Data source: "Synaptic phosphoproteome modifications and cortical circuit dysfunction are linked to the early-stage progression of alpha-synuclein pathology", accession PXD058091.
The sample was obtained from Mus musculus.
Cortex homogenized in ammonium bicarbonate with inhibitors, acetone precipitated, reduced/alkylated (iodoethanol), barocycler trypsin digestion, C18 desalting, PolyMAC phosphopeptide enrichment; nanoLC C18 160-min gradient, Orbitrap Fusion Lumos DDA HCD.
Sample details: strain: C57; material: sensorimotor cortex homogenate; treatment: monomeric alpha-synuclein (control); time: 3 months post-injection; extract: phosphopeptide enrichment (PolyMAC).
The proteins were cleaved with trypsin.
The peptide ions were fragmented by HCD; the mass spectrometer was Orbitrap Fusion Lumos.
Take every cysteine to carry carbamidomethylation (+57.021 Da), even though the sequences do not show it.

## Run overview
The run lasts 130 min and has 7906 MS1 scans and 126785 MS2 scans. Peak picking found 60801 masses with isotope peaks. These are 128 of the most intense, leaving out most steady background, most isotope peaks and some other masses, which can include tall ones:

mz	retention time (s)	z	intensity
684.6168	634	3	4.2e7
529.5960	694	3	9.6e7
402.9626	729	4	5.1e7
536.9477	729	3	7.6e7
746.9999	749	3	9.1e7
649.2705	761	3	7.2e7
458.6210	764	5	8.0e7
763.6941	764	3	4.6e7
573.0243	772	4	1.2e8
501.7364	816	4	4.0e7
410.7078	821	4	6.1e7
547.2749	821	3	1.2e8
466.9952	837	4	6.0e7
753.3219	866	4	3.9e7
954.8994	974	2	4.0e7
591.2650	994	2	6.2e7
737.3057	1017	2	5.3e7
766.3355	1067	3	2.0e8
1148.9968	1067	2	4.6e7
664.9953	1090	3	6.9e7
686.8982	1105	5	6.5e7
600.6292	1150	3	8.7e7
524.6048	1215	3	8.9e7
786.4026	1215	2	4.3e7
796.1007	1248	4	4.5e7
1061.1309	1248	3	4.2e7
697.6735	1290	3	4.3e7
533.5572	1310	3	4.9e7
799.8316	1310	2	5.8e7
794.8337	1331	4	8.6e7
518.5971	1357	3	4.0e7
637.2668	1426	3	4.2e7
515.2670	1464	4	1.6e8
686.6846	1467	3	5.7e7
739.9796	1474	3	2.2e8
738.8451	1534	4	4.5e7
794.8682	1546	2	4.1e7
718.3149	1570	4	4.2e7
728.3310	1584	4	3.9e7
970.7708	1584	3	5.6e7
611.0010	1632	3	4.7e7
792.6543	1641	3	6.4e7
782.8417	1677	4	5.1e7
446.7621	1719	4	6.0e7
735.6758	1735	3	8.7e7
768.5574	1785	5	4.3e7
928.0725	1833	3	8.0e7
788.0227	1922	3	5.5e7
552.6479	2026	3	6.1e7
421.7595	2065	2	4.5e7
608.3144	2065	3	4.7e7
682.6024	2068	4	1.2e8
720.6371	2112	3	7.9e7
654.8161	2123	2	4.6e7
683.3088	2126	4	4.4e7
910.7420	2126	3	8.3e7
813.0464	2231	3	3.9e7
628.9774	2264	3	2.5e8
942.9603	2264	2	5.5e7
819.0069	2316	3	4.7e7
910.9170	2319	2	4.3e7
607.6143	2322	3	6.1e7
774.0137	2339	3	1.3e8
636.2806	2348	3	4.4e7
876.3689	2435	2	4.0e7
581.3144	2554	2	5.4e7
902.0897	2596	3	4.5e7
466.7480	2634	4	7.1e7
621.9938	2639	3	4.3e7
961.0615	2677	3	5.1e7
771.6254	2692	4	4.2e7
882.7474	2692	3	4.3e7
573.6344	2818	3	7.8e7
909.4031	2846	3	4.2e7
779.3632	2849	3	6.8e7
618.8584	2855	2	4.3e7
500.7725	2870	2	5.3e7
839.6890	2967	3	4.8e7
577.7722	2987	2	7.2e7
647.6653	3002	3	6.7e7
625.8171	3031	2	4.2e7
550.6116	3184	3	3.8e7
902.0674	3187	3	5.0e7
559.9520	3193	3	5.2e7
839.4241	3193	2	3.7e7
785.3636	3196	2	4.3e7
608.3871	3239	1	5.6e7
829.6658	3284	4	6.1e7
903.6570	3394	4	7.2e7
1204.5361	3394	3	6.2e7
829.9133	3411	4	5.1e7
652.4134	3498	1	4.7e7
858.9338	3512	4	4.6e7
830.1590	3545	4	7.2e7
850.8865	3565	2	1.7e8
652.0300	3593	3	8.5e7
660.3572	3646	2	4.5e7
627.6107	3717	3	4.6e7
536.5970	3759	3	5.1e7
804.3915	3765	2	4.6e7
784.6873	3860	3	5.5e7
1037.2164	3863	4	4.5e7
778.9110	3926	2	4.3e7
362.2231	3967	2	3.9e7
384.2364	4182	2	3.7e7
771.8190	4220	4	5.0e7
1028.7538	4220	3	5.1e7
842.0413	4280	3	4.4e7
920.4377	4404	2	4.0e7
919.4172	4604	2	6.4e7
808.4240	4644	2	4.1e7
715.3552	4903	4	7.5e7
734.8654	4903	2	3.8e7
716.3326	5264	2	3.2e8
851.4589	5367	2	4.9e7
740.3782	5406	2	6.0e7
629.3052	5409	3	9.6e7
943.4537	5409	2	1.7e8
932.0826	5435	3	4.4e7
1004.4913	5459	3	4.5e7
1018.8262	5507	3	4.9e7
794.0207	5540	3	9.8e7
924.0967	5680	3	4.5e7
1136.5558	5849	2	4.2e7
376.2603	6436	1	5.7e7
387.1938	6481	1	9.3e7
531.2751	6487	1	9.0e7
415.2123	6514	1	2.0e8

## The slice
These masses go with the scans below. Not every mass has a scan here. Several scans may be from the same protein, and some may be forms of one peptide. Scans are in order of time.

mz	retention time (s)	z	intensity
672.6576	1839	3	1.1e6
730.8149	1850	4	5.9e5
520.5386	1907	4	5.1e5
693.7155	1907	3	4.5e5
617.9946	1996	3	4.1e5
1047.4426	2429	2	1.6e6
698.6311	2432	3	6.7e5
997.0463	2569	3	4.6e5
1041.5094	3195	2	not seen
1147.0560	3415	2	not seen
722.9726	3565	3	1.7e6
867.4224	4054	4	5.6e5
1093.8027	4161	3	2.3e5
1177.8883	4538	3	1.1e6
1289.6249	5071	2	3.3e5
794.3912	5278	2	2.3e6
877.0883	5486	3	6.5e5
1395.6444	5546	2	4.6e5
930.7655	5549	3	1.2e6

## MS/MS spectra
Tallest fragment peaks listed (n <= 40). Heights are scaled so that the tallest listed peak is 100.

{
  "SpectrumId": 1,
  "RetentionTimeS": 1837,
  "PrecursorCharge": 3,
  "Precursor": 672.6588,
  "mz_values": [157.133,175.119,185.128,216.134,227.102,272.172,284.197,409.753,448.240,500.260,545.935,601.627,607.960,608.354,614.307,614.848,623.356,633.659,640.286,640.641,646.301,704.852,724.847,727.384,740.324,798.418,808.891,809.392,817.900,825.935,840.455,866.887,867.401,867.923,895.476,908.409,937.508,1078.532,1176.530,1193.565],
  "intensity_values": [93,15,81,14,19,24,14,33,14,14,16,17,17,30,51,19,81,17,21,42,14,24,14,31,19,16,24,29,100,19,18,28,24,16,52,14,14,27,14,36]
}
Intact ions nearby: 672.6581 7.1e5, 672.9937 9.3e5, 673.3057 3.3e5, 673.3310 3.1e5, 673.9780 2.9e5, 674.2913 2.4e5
Assignments: a2 (157.13), y1 (175.12), b2 (185.13), internal-PE (227.10), y2 (272.17), b3 (284.20), y8^2 (448.24), y4 (500.26), y5 (614.31), y14-98^2 (704.85), y6 (727.38), y7 (798.42), y16-98^2 (817.90), y16^2 (866.89), y8 (895.48), y11-18 (1078.53), y12-18 (1193.57)
Potential peptides: {"AIVPES[Phospho]KN[Deamidated]GGSPALNNNPR": 0.90}
Source protein: Phospholipid phosphatase 3 (Plpp3, Q99JY8)

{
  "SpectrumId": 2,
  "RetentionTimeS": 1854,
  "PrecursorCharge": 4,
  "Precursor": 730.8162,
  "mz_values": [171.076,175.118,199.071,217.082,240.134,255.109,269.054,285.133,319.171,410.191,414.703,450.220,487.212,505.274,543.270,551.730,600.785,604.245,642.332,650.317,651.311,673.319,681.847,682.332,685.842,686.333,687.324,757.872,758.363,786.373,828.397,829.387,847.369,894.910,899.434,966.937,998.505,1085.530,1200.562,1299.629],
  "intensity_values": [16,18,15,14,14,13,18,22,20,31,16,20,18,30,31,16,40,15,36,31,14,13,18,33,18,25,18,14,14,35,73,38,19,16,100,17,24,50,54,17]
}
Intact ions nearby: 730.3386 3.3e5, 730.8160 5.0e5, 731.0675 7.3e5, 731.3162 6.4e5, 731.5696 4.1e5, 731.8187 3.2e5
Assignments: b2-98 (171.08), y1 (175.12), internal-SE-18 (199.07), internal-SE (217.08), b2 (269.05), y3 (319.17), y8^2 (414.70), y9^2 (450.22), y5 (505.27), y11^2 (543.27), y12^2 (600.79), y6 (642.33), y13^2 (650.32), y14^2 (685.84), y16^2 (757.87), y17^2 (786.37), y8 (828.40), y9 (899.43), y10 (998.51), y11 (1085.53), y12 (1200.56), y13 (1299.63)
Potential peptides: {"TS[Phospho]PADHGGSVGSESGGSAVDSVAGEHSVSGR": 0.80}
Source protein: E3 ubiquitin-protein ligase UBR4 (Ubr4, A2AN08), if the peptide is right

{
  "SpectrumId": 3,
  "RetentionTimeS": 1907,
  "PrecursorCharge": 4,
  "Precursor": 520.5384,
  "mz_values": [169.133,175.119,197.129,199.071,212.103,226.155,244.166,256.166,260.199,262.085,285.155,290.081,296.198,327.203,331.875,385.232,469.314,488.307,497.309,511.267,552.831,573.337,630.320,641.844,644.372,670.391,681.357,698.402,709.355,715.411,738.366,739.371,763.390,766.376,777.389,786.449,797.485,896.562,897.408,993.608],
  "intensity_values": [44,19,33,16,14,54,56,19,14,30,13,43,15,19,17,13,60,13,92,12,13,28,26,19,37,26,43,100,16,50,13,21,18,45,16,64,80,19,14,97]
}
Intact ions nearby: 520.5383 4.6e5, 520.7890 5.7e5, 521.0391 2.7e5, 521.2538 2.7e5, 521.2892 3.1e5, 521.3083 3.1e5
Assignments: y2-18 (226.16), y2 (244.17), internal-PVV (296.20), y9^3 (331.88), y4 (469.31), y9-18^2 (488.31), y9^2 (497.31), y11^2 (641.84), b6-17 (681.36), y7 (797.49), y8 (896.56), y9 (993.61)
Potential peptides: {"VKELNNVCEPVVTQPKPK": 0.90}
Source protein: Heat shock protein 105 kDa (Hsph1, Q61699)
Likely interfering peptide: AAIAAAAAAAAAK (2+), giving b3 (256.17), b4 (327.20), y7 (573.34), y8 (644.37), y9 (715.41), y10 (786.45)

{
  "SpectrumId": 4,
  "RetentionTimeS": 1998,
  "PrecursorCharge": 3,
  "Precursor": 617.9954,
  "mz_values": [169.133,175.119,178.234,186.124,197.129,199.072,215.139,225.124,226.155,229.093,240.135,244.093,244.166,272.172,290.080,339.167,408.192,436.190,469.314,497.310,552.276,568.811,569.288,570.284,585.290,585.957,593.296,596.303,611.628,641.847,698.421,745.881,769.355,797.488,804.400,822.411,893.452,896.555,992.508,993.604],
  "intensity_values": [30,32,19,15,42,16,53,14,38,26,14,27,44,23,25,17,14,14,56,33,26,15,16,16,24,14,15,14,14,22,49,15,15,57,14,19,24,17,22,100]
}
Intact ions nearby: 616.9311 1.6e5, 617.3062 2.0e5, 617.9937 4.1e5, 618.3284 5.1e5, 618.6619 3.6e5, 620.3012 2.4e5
Compared with scan 3, the neutral mass is about 227.16 Da lighter. Shared peaks include that scan's y2, y4, y7, y8, y9, y9^2 and y11^2.
Assignments: internal-PV-28 (169.13), internal-PV (197.13), a2 (215.14), b2-18 (225.12), y2-18 (226.16), internal-NN (229.09), y2 (244.17), internal-CE (290.08), b3-18 (339.17), y4 (469.31), y9^2 (497.31), b5-18 (552.28), b5 (570.28), y11^2 (641.85), y6 (698.42), y7 (797.49), y8 (896.56), y9 (993.60)
Potential peptides: {"ELNNVCEPVVTQPKPK": 0.90}
Source protein: Heat shock protein 105 kDa (Hsph1, Q61699)

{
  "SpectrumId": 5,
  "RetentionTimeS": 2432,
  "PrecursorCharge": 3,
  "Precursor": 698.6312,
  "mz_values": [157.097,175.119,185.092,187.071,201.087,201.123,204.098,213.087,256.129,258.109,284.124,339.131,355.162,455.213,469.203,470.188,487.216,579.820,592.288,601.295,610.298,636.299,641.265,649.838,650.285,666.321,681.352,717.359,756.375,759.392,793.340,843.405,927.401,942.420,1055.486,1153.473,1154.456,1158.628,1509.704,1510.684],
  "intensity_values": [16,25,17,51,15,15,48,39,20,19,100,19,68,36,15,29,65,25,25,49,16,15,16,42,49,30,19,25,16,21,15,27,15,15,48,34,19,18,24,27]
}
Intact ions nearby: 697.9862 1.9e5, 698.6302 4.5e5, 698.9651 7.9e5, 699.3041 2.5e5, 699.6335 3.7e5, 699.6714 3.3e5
Assignments: y2-17 (187.07), b2 (201.12), y2 (204.10), internal-GEA (258.11), internal-EPG (284.12), internal-PGEA (355.16), internal-PDLE (455.21), y5-18 (469.20), y5-17 (470.19), y5 (487.22), b6 (717.36), b7-18 (756.38), b8-98 (843.41), b10-98 (1055.49), b10 (1153.47), b14-98 (1509.70)
Potential peptides: {"LSKECVGS[Phospho]PDPDLEPGEAN": 0.90}
Source protein: GRIP1-associated protein 1 (Gripap1, Q8VD04)

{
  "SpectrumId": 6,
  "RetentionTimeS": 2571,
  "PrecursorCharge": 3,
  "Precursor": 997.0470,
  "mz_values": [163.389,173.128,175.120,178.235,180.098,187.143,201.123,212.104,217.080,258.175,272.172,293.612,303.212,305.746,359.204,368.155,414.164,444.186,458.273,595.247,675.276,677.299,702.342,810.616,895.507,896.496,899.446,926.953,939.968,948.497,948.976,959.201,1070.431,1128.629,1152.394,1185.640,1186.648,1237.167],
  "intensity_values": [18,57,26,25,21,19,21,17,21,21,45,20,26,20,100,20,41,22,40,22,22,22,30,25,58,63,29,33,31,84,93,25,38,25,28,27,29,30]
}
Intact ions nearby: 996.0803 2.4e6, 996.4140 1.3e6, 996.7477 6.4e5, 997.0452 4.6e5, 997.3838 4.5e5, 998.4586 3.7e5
Assignments: nothing assigned
Potential peptides: unknown

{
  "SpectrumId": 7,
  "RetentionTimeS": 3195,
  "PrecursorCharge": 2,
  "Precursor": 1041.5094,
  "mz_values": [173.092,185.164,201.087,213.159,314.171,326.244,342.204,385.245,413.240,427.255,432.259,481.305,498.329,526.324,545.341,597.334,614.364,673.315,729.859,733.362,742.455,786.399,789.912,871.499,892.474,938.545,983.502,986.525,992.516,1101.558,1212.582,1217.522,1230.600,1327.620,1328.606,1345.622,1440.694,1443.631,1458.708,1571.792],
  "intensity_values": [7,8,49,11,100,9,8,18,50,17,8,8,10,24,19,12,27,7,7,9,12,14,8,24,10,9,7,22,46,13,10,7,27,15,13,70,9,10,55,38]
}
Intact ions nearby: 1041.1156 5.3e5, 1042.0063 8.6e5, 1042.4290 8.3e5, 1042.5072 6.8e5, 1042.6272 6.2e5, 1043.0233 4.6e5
Assignments: a2 (173.09), internal-LV-28 (185.16), b2 (201.09), internal-LV (213.16), b3 (314.17), internal-LVL (326.24), internal-ELV (342.20), a4 (385.25), b4 (413.24), y3 (432.26), a5 (498.33), b5 (526.32), y4 (545.34), y5-98 (614.36), y11-98^2 (673.32), y12-98^2 (729.86), y6-98 (742.46), y13-98^2 (786.40), y7-98 (871.50), y15-98^2 (892.47), y8-98 (986.53), prec-98^2 (992.52), y9-98 (1101.56), y10-98 (1230.60), y11-98 (1345.62), y12-98 (1458.71), y13-98 (1571.79)
Potential peptides: {"AELVLIDEDDEKS[Phospho]LREK": 0.99}
Source protein: Isoform 7 of PALM2-AKAP2 fusion protein (Pakap, O54931-7)

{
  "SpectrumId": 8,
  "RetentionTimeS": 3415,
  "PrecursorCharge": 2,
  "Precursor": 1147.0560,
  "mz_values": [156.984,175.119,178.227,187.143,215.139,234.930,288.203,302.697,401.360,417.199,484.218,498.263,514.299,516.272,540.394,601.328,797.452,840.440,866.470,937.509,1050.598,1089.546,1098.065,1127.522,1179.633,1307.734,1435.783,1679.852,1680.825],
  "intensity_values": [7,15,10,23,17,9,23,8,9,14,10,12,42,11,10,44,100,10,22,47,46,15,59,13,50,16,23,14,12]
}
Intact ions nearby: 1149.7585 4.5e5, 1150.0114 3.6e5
Assignments: y1 (175.12), a2 (187.14), b2 (215.14), y2 (288.20), b4 (417.20), y4 (514.30), b5 (516.27), y5 (601.33), y7 (797.45), y15-98^2 (840.44), y8-98 (866.47), y9-98 (937.51), y10-98 (1050.60), prec-98^2 (1098.07), b10-18 (1127.52), y11-98 (1179.63), y12-98 (1307.73), y13-98 (1435.78), y15-98 (1679.85)
Potential peptides: {"TLSDVEDQKELAS[Phospho]PVSPELR": 0.99}
Source protein: E3 ubiquitin-protein ligase UBR4 (Ubr4, A2AN08)

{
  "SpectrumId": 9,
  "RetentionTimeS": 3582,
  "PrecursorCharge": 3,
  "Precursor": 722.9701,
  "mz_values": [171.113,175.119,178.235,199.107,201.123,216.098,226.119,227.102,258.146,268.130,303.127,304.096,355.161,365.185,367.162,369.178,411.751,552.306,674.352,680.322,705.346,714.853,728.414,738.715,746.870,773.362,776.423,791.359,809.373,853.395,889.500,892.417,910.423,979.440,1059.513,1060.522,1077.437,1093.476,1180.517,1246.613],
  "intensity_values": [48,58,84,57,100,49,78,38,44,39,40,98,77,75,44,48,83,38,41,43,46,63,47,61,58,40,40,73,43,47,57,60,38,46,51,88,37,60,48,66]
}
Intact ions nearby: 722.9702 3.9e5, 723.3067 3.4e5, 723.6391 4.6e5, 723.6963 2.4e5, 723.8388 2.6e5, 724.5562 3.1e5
Assignments: internal-SGL (258.15), b3 (304.10), y3 (365.19), y6 (680.32), y7-18 (791.36), y7 (809.37), y8-18 (892.42), y8 (910.42), y9-98 (979.44), y9 (1077.44), y10-98 (1093.48), y11-98 (1180.52)
Potential peptides: {"GDMISQSGLSNS[Phospho]TESLDSMK": 0.65, "GDMISQSGLS[Phospho]NSTESLDSMK": 0.10, "GDMISQSGLSNST[Phospho]ESLDSMK": 0.05}
The peaks do not settle the modification site.
Source protein: Disks large-associated protein 1 (Dlgap1, Q9D415)

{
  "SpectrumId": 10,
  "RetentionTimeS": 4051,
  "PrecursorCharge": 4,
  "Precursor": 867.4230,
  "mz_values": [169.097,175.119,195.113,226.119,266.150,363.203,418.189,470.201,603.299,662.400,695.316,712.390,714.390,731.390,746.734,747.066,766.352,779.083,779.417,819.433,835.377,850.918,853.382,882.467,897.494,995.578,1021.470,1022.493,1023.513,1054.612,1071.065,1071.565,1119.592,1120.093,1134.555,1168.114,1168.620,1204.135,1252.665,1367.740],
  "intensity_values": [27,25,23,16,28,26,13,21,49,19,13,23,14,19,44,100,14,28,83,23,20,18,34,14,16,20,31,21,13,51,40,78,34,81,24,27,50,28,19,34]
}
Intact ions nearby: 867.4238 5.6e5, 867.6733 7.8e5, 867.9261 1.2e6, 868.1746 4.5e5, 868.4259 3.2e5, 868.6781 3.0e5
Assignments: b9-18^2 (418.19), b5 (470.20), y5 (603.30), b7 (695.32), y6 (731.39), b8 (766.35), b9-18 (835.38), b9 (853.38), b11 (1021.47), y9 (1054.61), b12 (1134.56), y11-18 (1252.67), y12 (1367.74)
Potential peptides: {"HSGTSPQASPALLTEEGS[Phospho]PTAPTDPILKPEETK": 0.60, "HSGTSPQASPALLTEEGSPT[Phospho]APTDPILKPEETK": 0.15, "HSGTSPQASPALLT[Phospho]EEGSPTAPTDPILKPEETK": 0.10}
The peaks do not settle the modification site.
Source protein: Serine/threonine-protein kinase LMTK2 (Lmtk2, Q3TYD6)

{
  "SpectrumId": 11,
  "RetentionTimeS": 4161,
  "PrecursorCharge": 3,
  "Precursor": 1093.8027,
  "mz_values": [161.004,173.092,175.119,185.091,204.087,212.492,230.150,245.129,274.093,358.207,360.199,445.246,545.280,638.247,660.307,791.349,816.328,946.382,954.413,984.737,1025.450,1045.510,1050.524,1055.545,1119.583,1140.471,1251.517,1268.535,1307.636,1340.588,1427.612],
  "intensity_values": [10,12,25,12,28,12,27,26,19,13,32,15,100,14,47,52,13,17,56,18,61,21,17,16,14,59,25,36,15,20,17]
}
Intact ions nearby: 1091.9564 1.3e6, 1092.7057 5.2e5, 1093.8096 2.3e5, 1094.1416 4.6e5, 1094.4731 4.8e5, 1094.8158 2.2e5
Assignments: nothing assigned
Potential peptides: not identified

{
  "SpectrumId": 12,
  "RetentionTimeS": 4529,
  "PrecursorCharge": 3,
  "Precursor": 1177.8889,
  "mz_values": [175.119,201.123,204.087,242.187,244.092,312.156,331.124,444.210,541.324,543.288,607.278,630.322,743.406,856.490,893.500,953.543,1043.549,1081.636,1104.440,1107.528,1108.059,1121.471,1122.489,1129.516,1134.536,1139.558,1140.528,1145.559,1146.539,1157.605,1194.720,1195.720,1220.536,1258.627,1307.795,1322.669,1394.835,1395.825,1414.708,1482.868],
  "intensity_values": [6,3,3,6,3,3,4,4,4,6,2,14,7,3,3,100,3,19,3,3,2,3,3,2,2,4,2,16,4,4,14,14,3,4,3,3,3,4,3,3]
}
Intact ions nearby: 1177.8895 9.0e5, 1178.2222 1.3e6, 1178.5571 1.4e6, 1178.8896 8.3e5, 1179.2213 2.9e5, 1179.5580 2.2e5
Assignments: y1 (175.12), b2 (201.12), internal-LK (242.19), internal-EN (244.09), b3-18 (312.16), internal-SEN (331.12), b4 (444.21), y10^2 (541.32), y5 (543.29), b5 (607.28), y6 (630.32), y7 (743.41), y8 (856.49), y9 (953.54), y10 (1081.64), b10-98 (1121.47), y11 (1194.72), y11 M+1 (1195.72), b11-98 (1220.54), y12 (1307.80), y13 (1394.84)
Potential peptides: {"ISENYSDKS[Phospho]DVENADESSSSILKPLISPAAER": 0.40, "ISENYS[Phospho]DKSDVENADESSSSILKPLISPAAER": 0.40, "ISENYSDKSDVENADES[Phospho]SSSILKPLISPAAER": 0.05, "ISENYSDKSDVENADESS[Phospho]SSILKPLISPAAER": 0.05}
The peaks do not settle the modification site.
Source protein: Electrogenic sodium bicarbonate cotransporter 1 (Slc4a4, O88343)

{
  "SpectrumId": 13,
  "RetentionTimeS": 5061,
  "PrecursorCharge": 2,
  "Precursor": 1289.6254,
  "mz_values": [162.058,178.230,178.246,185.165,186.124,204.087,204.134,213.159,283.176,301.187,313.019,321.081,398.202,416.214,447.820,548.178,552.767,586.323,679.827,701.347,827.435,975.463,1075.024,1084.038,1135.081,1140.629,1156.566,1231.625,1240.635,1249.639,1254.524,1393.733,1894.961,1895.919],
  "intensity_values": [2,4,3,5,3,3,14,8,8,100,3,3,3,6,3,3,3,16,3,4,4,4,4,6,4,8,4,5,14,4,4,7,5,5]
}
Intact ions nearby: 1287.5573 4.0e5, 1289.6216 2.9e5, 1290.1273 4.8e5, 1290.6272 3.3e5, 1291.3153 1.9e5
Assignments: a2 (185.17), y2-18 (186.12), y2 (204.13), b2 (213.16), y3-18 (283.18), y3 (301.19), y4-18 (398.20), y4 (416.21), y6 (586.32), y7 (701.35), y20-98^2 (1084.04), b10 (1140.63), y11-98 (1156.57), prec-98^2 (1240.64), y11 (1254.52), b13-98 (1393.73), b17-98 (1894.96)
Potential peptides: {"VLTPTQVMNRPSS[Phospho]ISWDGLDPGK": 0.55, "VLTPTQVMNRPSSIS[Phospho]WDGLDPGK": 0.25, "VLTPTQVMNRPS[Phospho]SISWDGLDPGK": 0.10}
The peaks do not settle the modification site.
Source protein: Phosphatidylethanolamine-binding protein 1 (Pebp1, P70296)

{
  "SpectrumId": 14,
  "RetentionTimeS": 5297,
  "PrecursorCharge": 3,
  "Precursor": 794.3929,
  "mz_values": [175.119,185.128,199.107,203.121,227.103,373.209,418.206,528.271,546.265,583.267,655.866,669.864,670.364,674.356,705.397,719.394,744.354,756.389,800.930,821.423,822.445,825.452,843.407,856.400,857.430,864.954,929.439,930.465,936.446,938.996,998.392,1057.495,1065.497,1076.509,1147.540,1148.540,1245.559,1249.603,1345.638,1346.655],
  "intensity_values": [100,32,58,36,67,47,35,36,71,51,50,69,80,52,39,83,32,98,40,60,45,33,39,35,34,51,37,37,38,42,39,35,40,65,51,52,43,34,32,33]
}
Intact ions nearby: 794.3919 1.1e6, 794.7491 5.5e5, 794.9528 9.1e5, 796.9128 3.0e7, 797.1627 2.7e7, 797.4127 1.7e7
Assignments: b2 (185.13), y3 (373.21), y7 (744.35), y15^2 (821.42), y8 (857.43)
Potential peptides: {"LAAS[Phospho]LGFSVDKLQNIADANPEK": 0.60}
Source protein: Lysosomal-trafficking regulator (Lyst, P97412), if the peptide is right

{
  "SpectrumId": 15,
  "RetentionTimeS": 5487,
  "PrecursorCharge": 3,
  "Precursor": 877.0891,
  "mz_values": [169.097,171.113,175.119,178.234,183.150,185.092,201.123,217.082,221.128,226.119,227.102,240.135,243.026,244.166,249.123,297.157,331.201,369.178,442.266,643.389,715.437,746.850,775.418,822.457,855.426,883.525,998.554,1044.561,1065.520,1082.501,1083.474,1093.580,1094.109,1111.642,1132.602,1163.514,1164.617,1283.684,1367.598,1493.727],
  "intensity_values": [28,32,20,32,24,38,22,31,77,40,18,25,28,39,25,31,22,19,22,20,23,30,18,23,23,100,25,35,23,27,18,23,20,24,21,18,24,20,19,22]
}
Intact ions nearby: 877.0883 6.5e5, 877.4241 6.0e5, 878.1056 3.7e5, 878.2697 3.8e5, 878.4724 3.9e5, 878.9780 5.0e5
Assignments: b2 (171.11), internal-PAG (226.12), b3-98 (240.14), y2 (244.17), y3 (331.20), b4-98 (369.18), y9^2 (442.27), y7 (715.44), y9 (883.53), y10 (998.55), y11 (1111.64)
Potential peptides: {"AVS[Phospho]EVS[Phospho]INRSLDSLDPAGLLTSPK": 0.20, "AVS[Phospho]EVSINRS[Phospho]LDSLDPAGLLTSPK": 0.15, "AVSEVS[Phospho]INRS[Phospho]LDSLDPAGLLTSPK": 0.15, "AVS[Phospho]EVSINRSLDS[Phospho]LDPAGLLTSPK": 0.15}
The peaks do not settle the modification site.
Source protein: Disks large-associated protein 1 (Dlgap1, Q9D415), if the peptide is right

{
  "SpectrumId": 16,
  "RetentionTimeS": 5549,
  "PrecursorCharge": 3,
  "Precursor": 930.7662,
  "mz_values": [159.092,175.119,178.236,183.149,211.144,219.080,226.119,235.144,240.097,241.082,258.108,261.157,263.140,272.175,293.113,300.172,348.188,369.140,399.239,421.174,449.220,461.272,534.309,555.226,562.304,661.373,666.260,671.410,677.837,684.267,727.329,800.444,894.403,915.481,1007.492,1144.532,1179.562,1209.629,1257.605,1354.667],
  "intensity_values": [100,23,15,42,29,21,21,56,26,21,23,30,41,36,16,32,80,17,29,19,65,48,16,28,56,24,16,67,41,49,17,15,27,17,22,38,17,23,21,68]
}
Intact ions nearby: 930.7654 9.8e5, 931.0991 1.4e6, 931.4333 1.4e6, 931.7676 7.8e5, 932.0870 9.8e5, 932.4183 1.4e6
Assignments: immonium W (159.09), internal-PL-28 (183.15), internal-PL (211.14), internal-QP (226.12), a2 (235.14), internal-EQ-18 (240.10), internal-EQ (258.11), y2 (261.16), b2 (263.14), internal-WL-28 (272.18), internal-YE (293.11), internal-WL (300.17), y3 (348.19), internal-VWL (399.24), internal-YEQ (421.17), b3 (449.22), y4 (461.27), a4 (534.31), b4 (562.30), b5 (661.37), y6 (671.41), y12-98^2 (677.84), y8 (915.48), y10-98 (1144.53), y12-98 (1354.67)
Potential peptides: {"YVWLVYEQEQPLS[Phospho]CDEPILSNK": 0.99}
Source protein: Phosphatidylethanolamine-binding protein 1 (Pebp1, P70296)

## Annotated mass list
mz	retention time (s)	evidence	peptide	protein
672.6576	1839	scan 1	AIVPES[Phospho]KN[Deamidated]GGSPALNNNPR	Plpp3
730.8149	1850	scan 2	TS[Phospho]PADHGGSVGSESGGSAVDSVAGEHSVSGR (uncertain)	Ubr4, if the peptide is right
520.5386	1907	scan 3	VKELNNVCEPVVTQPKPK	Hsph1
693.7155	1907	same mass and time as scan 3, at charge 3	VKELNNVCEPVVTQPKPK	Hsph1
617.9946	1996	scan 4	ELNNVCEPVVTQPKPK	Hsph1
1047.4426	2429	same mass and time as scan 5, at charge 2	LSKECVGS[Phospho]PDPDLEPGEAN	Gripap1
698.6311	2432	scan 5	LSKECVGS[Phospho]PDPDLEPGEAN	Gripap1
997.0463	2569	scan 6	not assigned	-
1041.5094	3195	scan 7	AELVLIDEDDEKS[Phospho]LREK	Pakap
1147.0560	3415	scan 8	TLSDVEDQKELAS[Phospho]PVSPELR	Ubr4
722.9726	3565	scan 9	GDMISQSGLSNS[Phospho]TESLDSMK (site uncertain)	Dlgap1
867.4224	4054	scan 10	HSGTSPQASPALLTEEGS[Phospho]PTAPTDPILKPEETK (site uncertain)	Lmtk2
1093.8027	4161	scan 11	not assigned	-
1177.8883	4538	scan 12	ISENYSDKS[Phospho]DVENADESSSSILKPLISPAAER (site uncertain)	Slc4a4
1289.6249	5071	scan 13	VLTPTQVMNRPSS[Phospho]ISWDGLDPGK (site uncertain)	Pebp1
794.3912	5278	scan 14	LAAS[Phospho]LGFSVDKLQNIADANPEK (uncertain)	Lyst, if the peptide is right
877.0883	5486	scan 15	AVS[Phospho]EVS[Phospho]INRSLDSLDPAGLLTSPK (only a guess)	Dlgap1, if the peptide is right
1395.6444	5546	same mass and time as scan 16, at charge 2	YVWLVYEQEQPLS[Phospho]CDEPILSNK	Pebp1
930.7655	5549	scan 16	YVWLVYEQEQPLS[Phospho]CDEPILSNK	Pebp1

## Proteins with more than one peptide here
- Scans 3 and 4: 2 peptides of Heat shock protein 105 kDa (Hsph1, Q61699). These scans cover residues 790-807 of its 858 residues.
- Scans 13 and 16: 2 peptides of Phosphatidylethanolamine-binding protein 1 (Pebp1, P70296). These scans cover residues 40-62 and 120-141 of its 187 residues.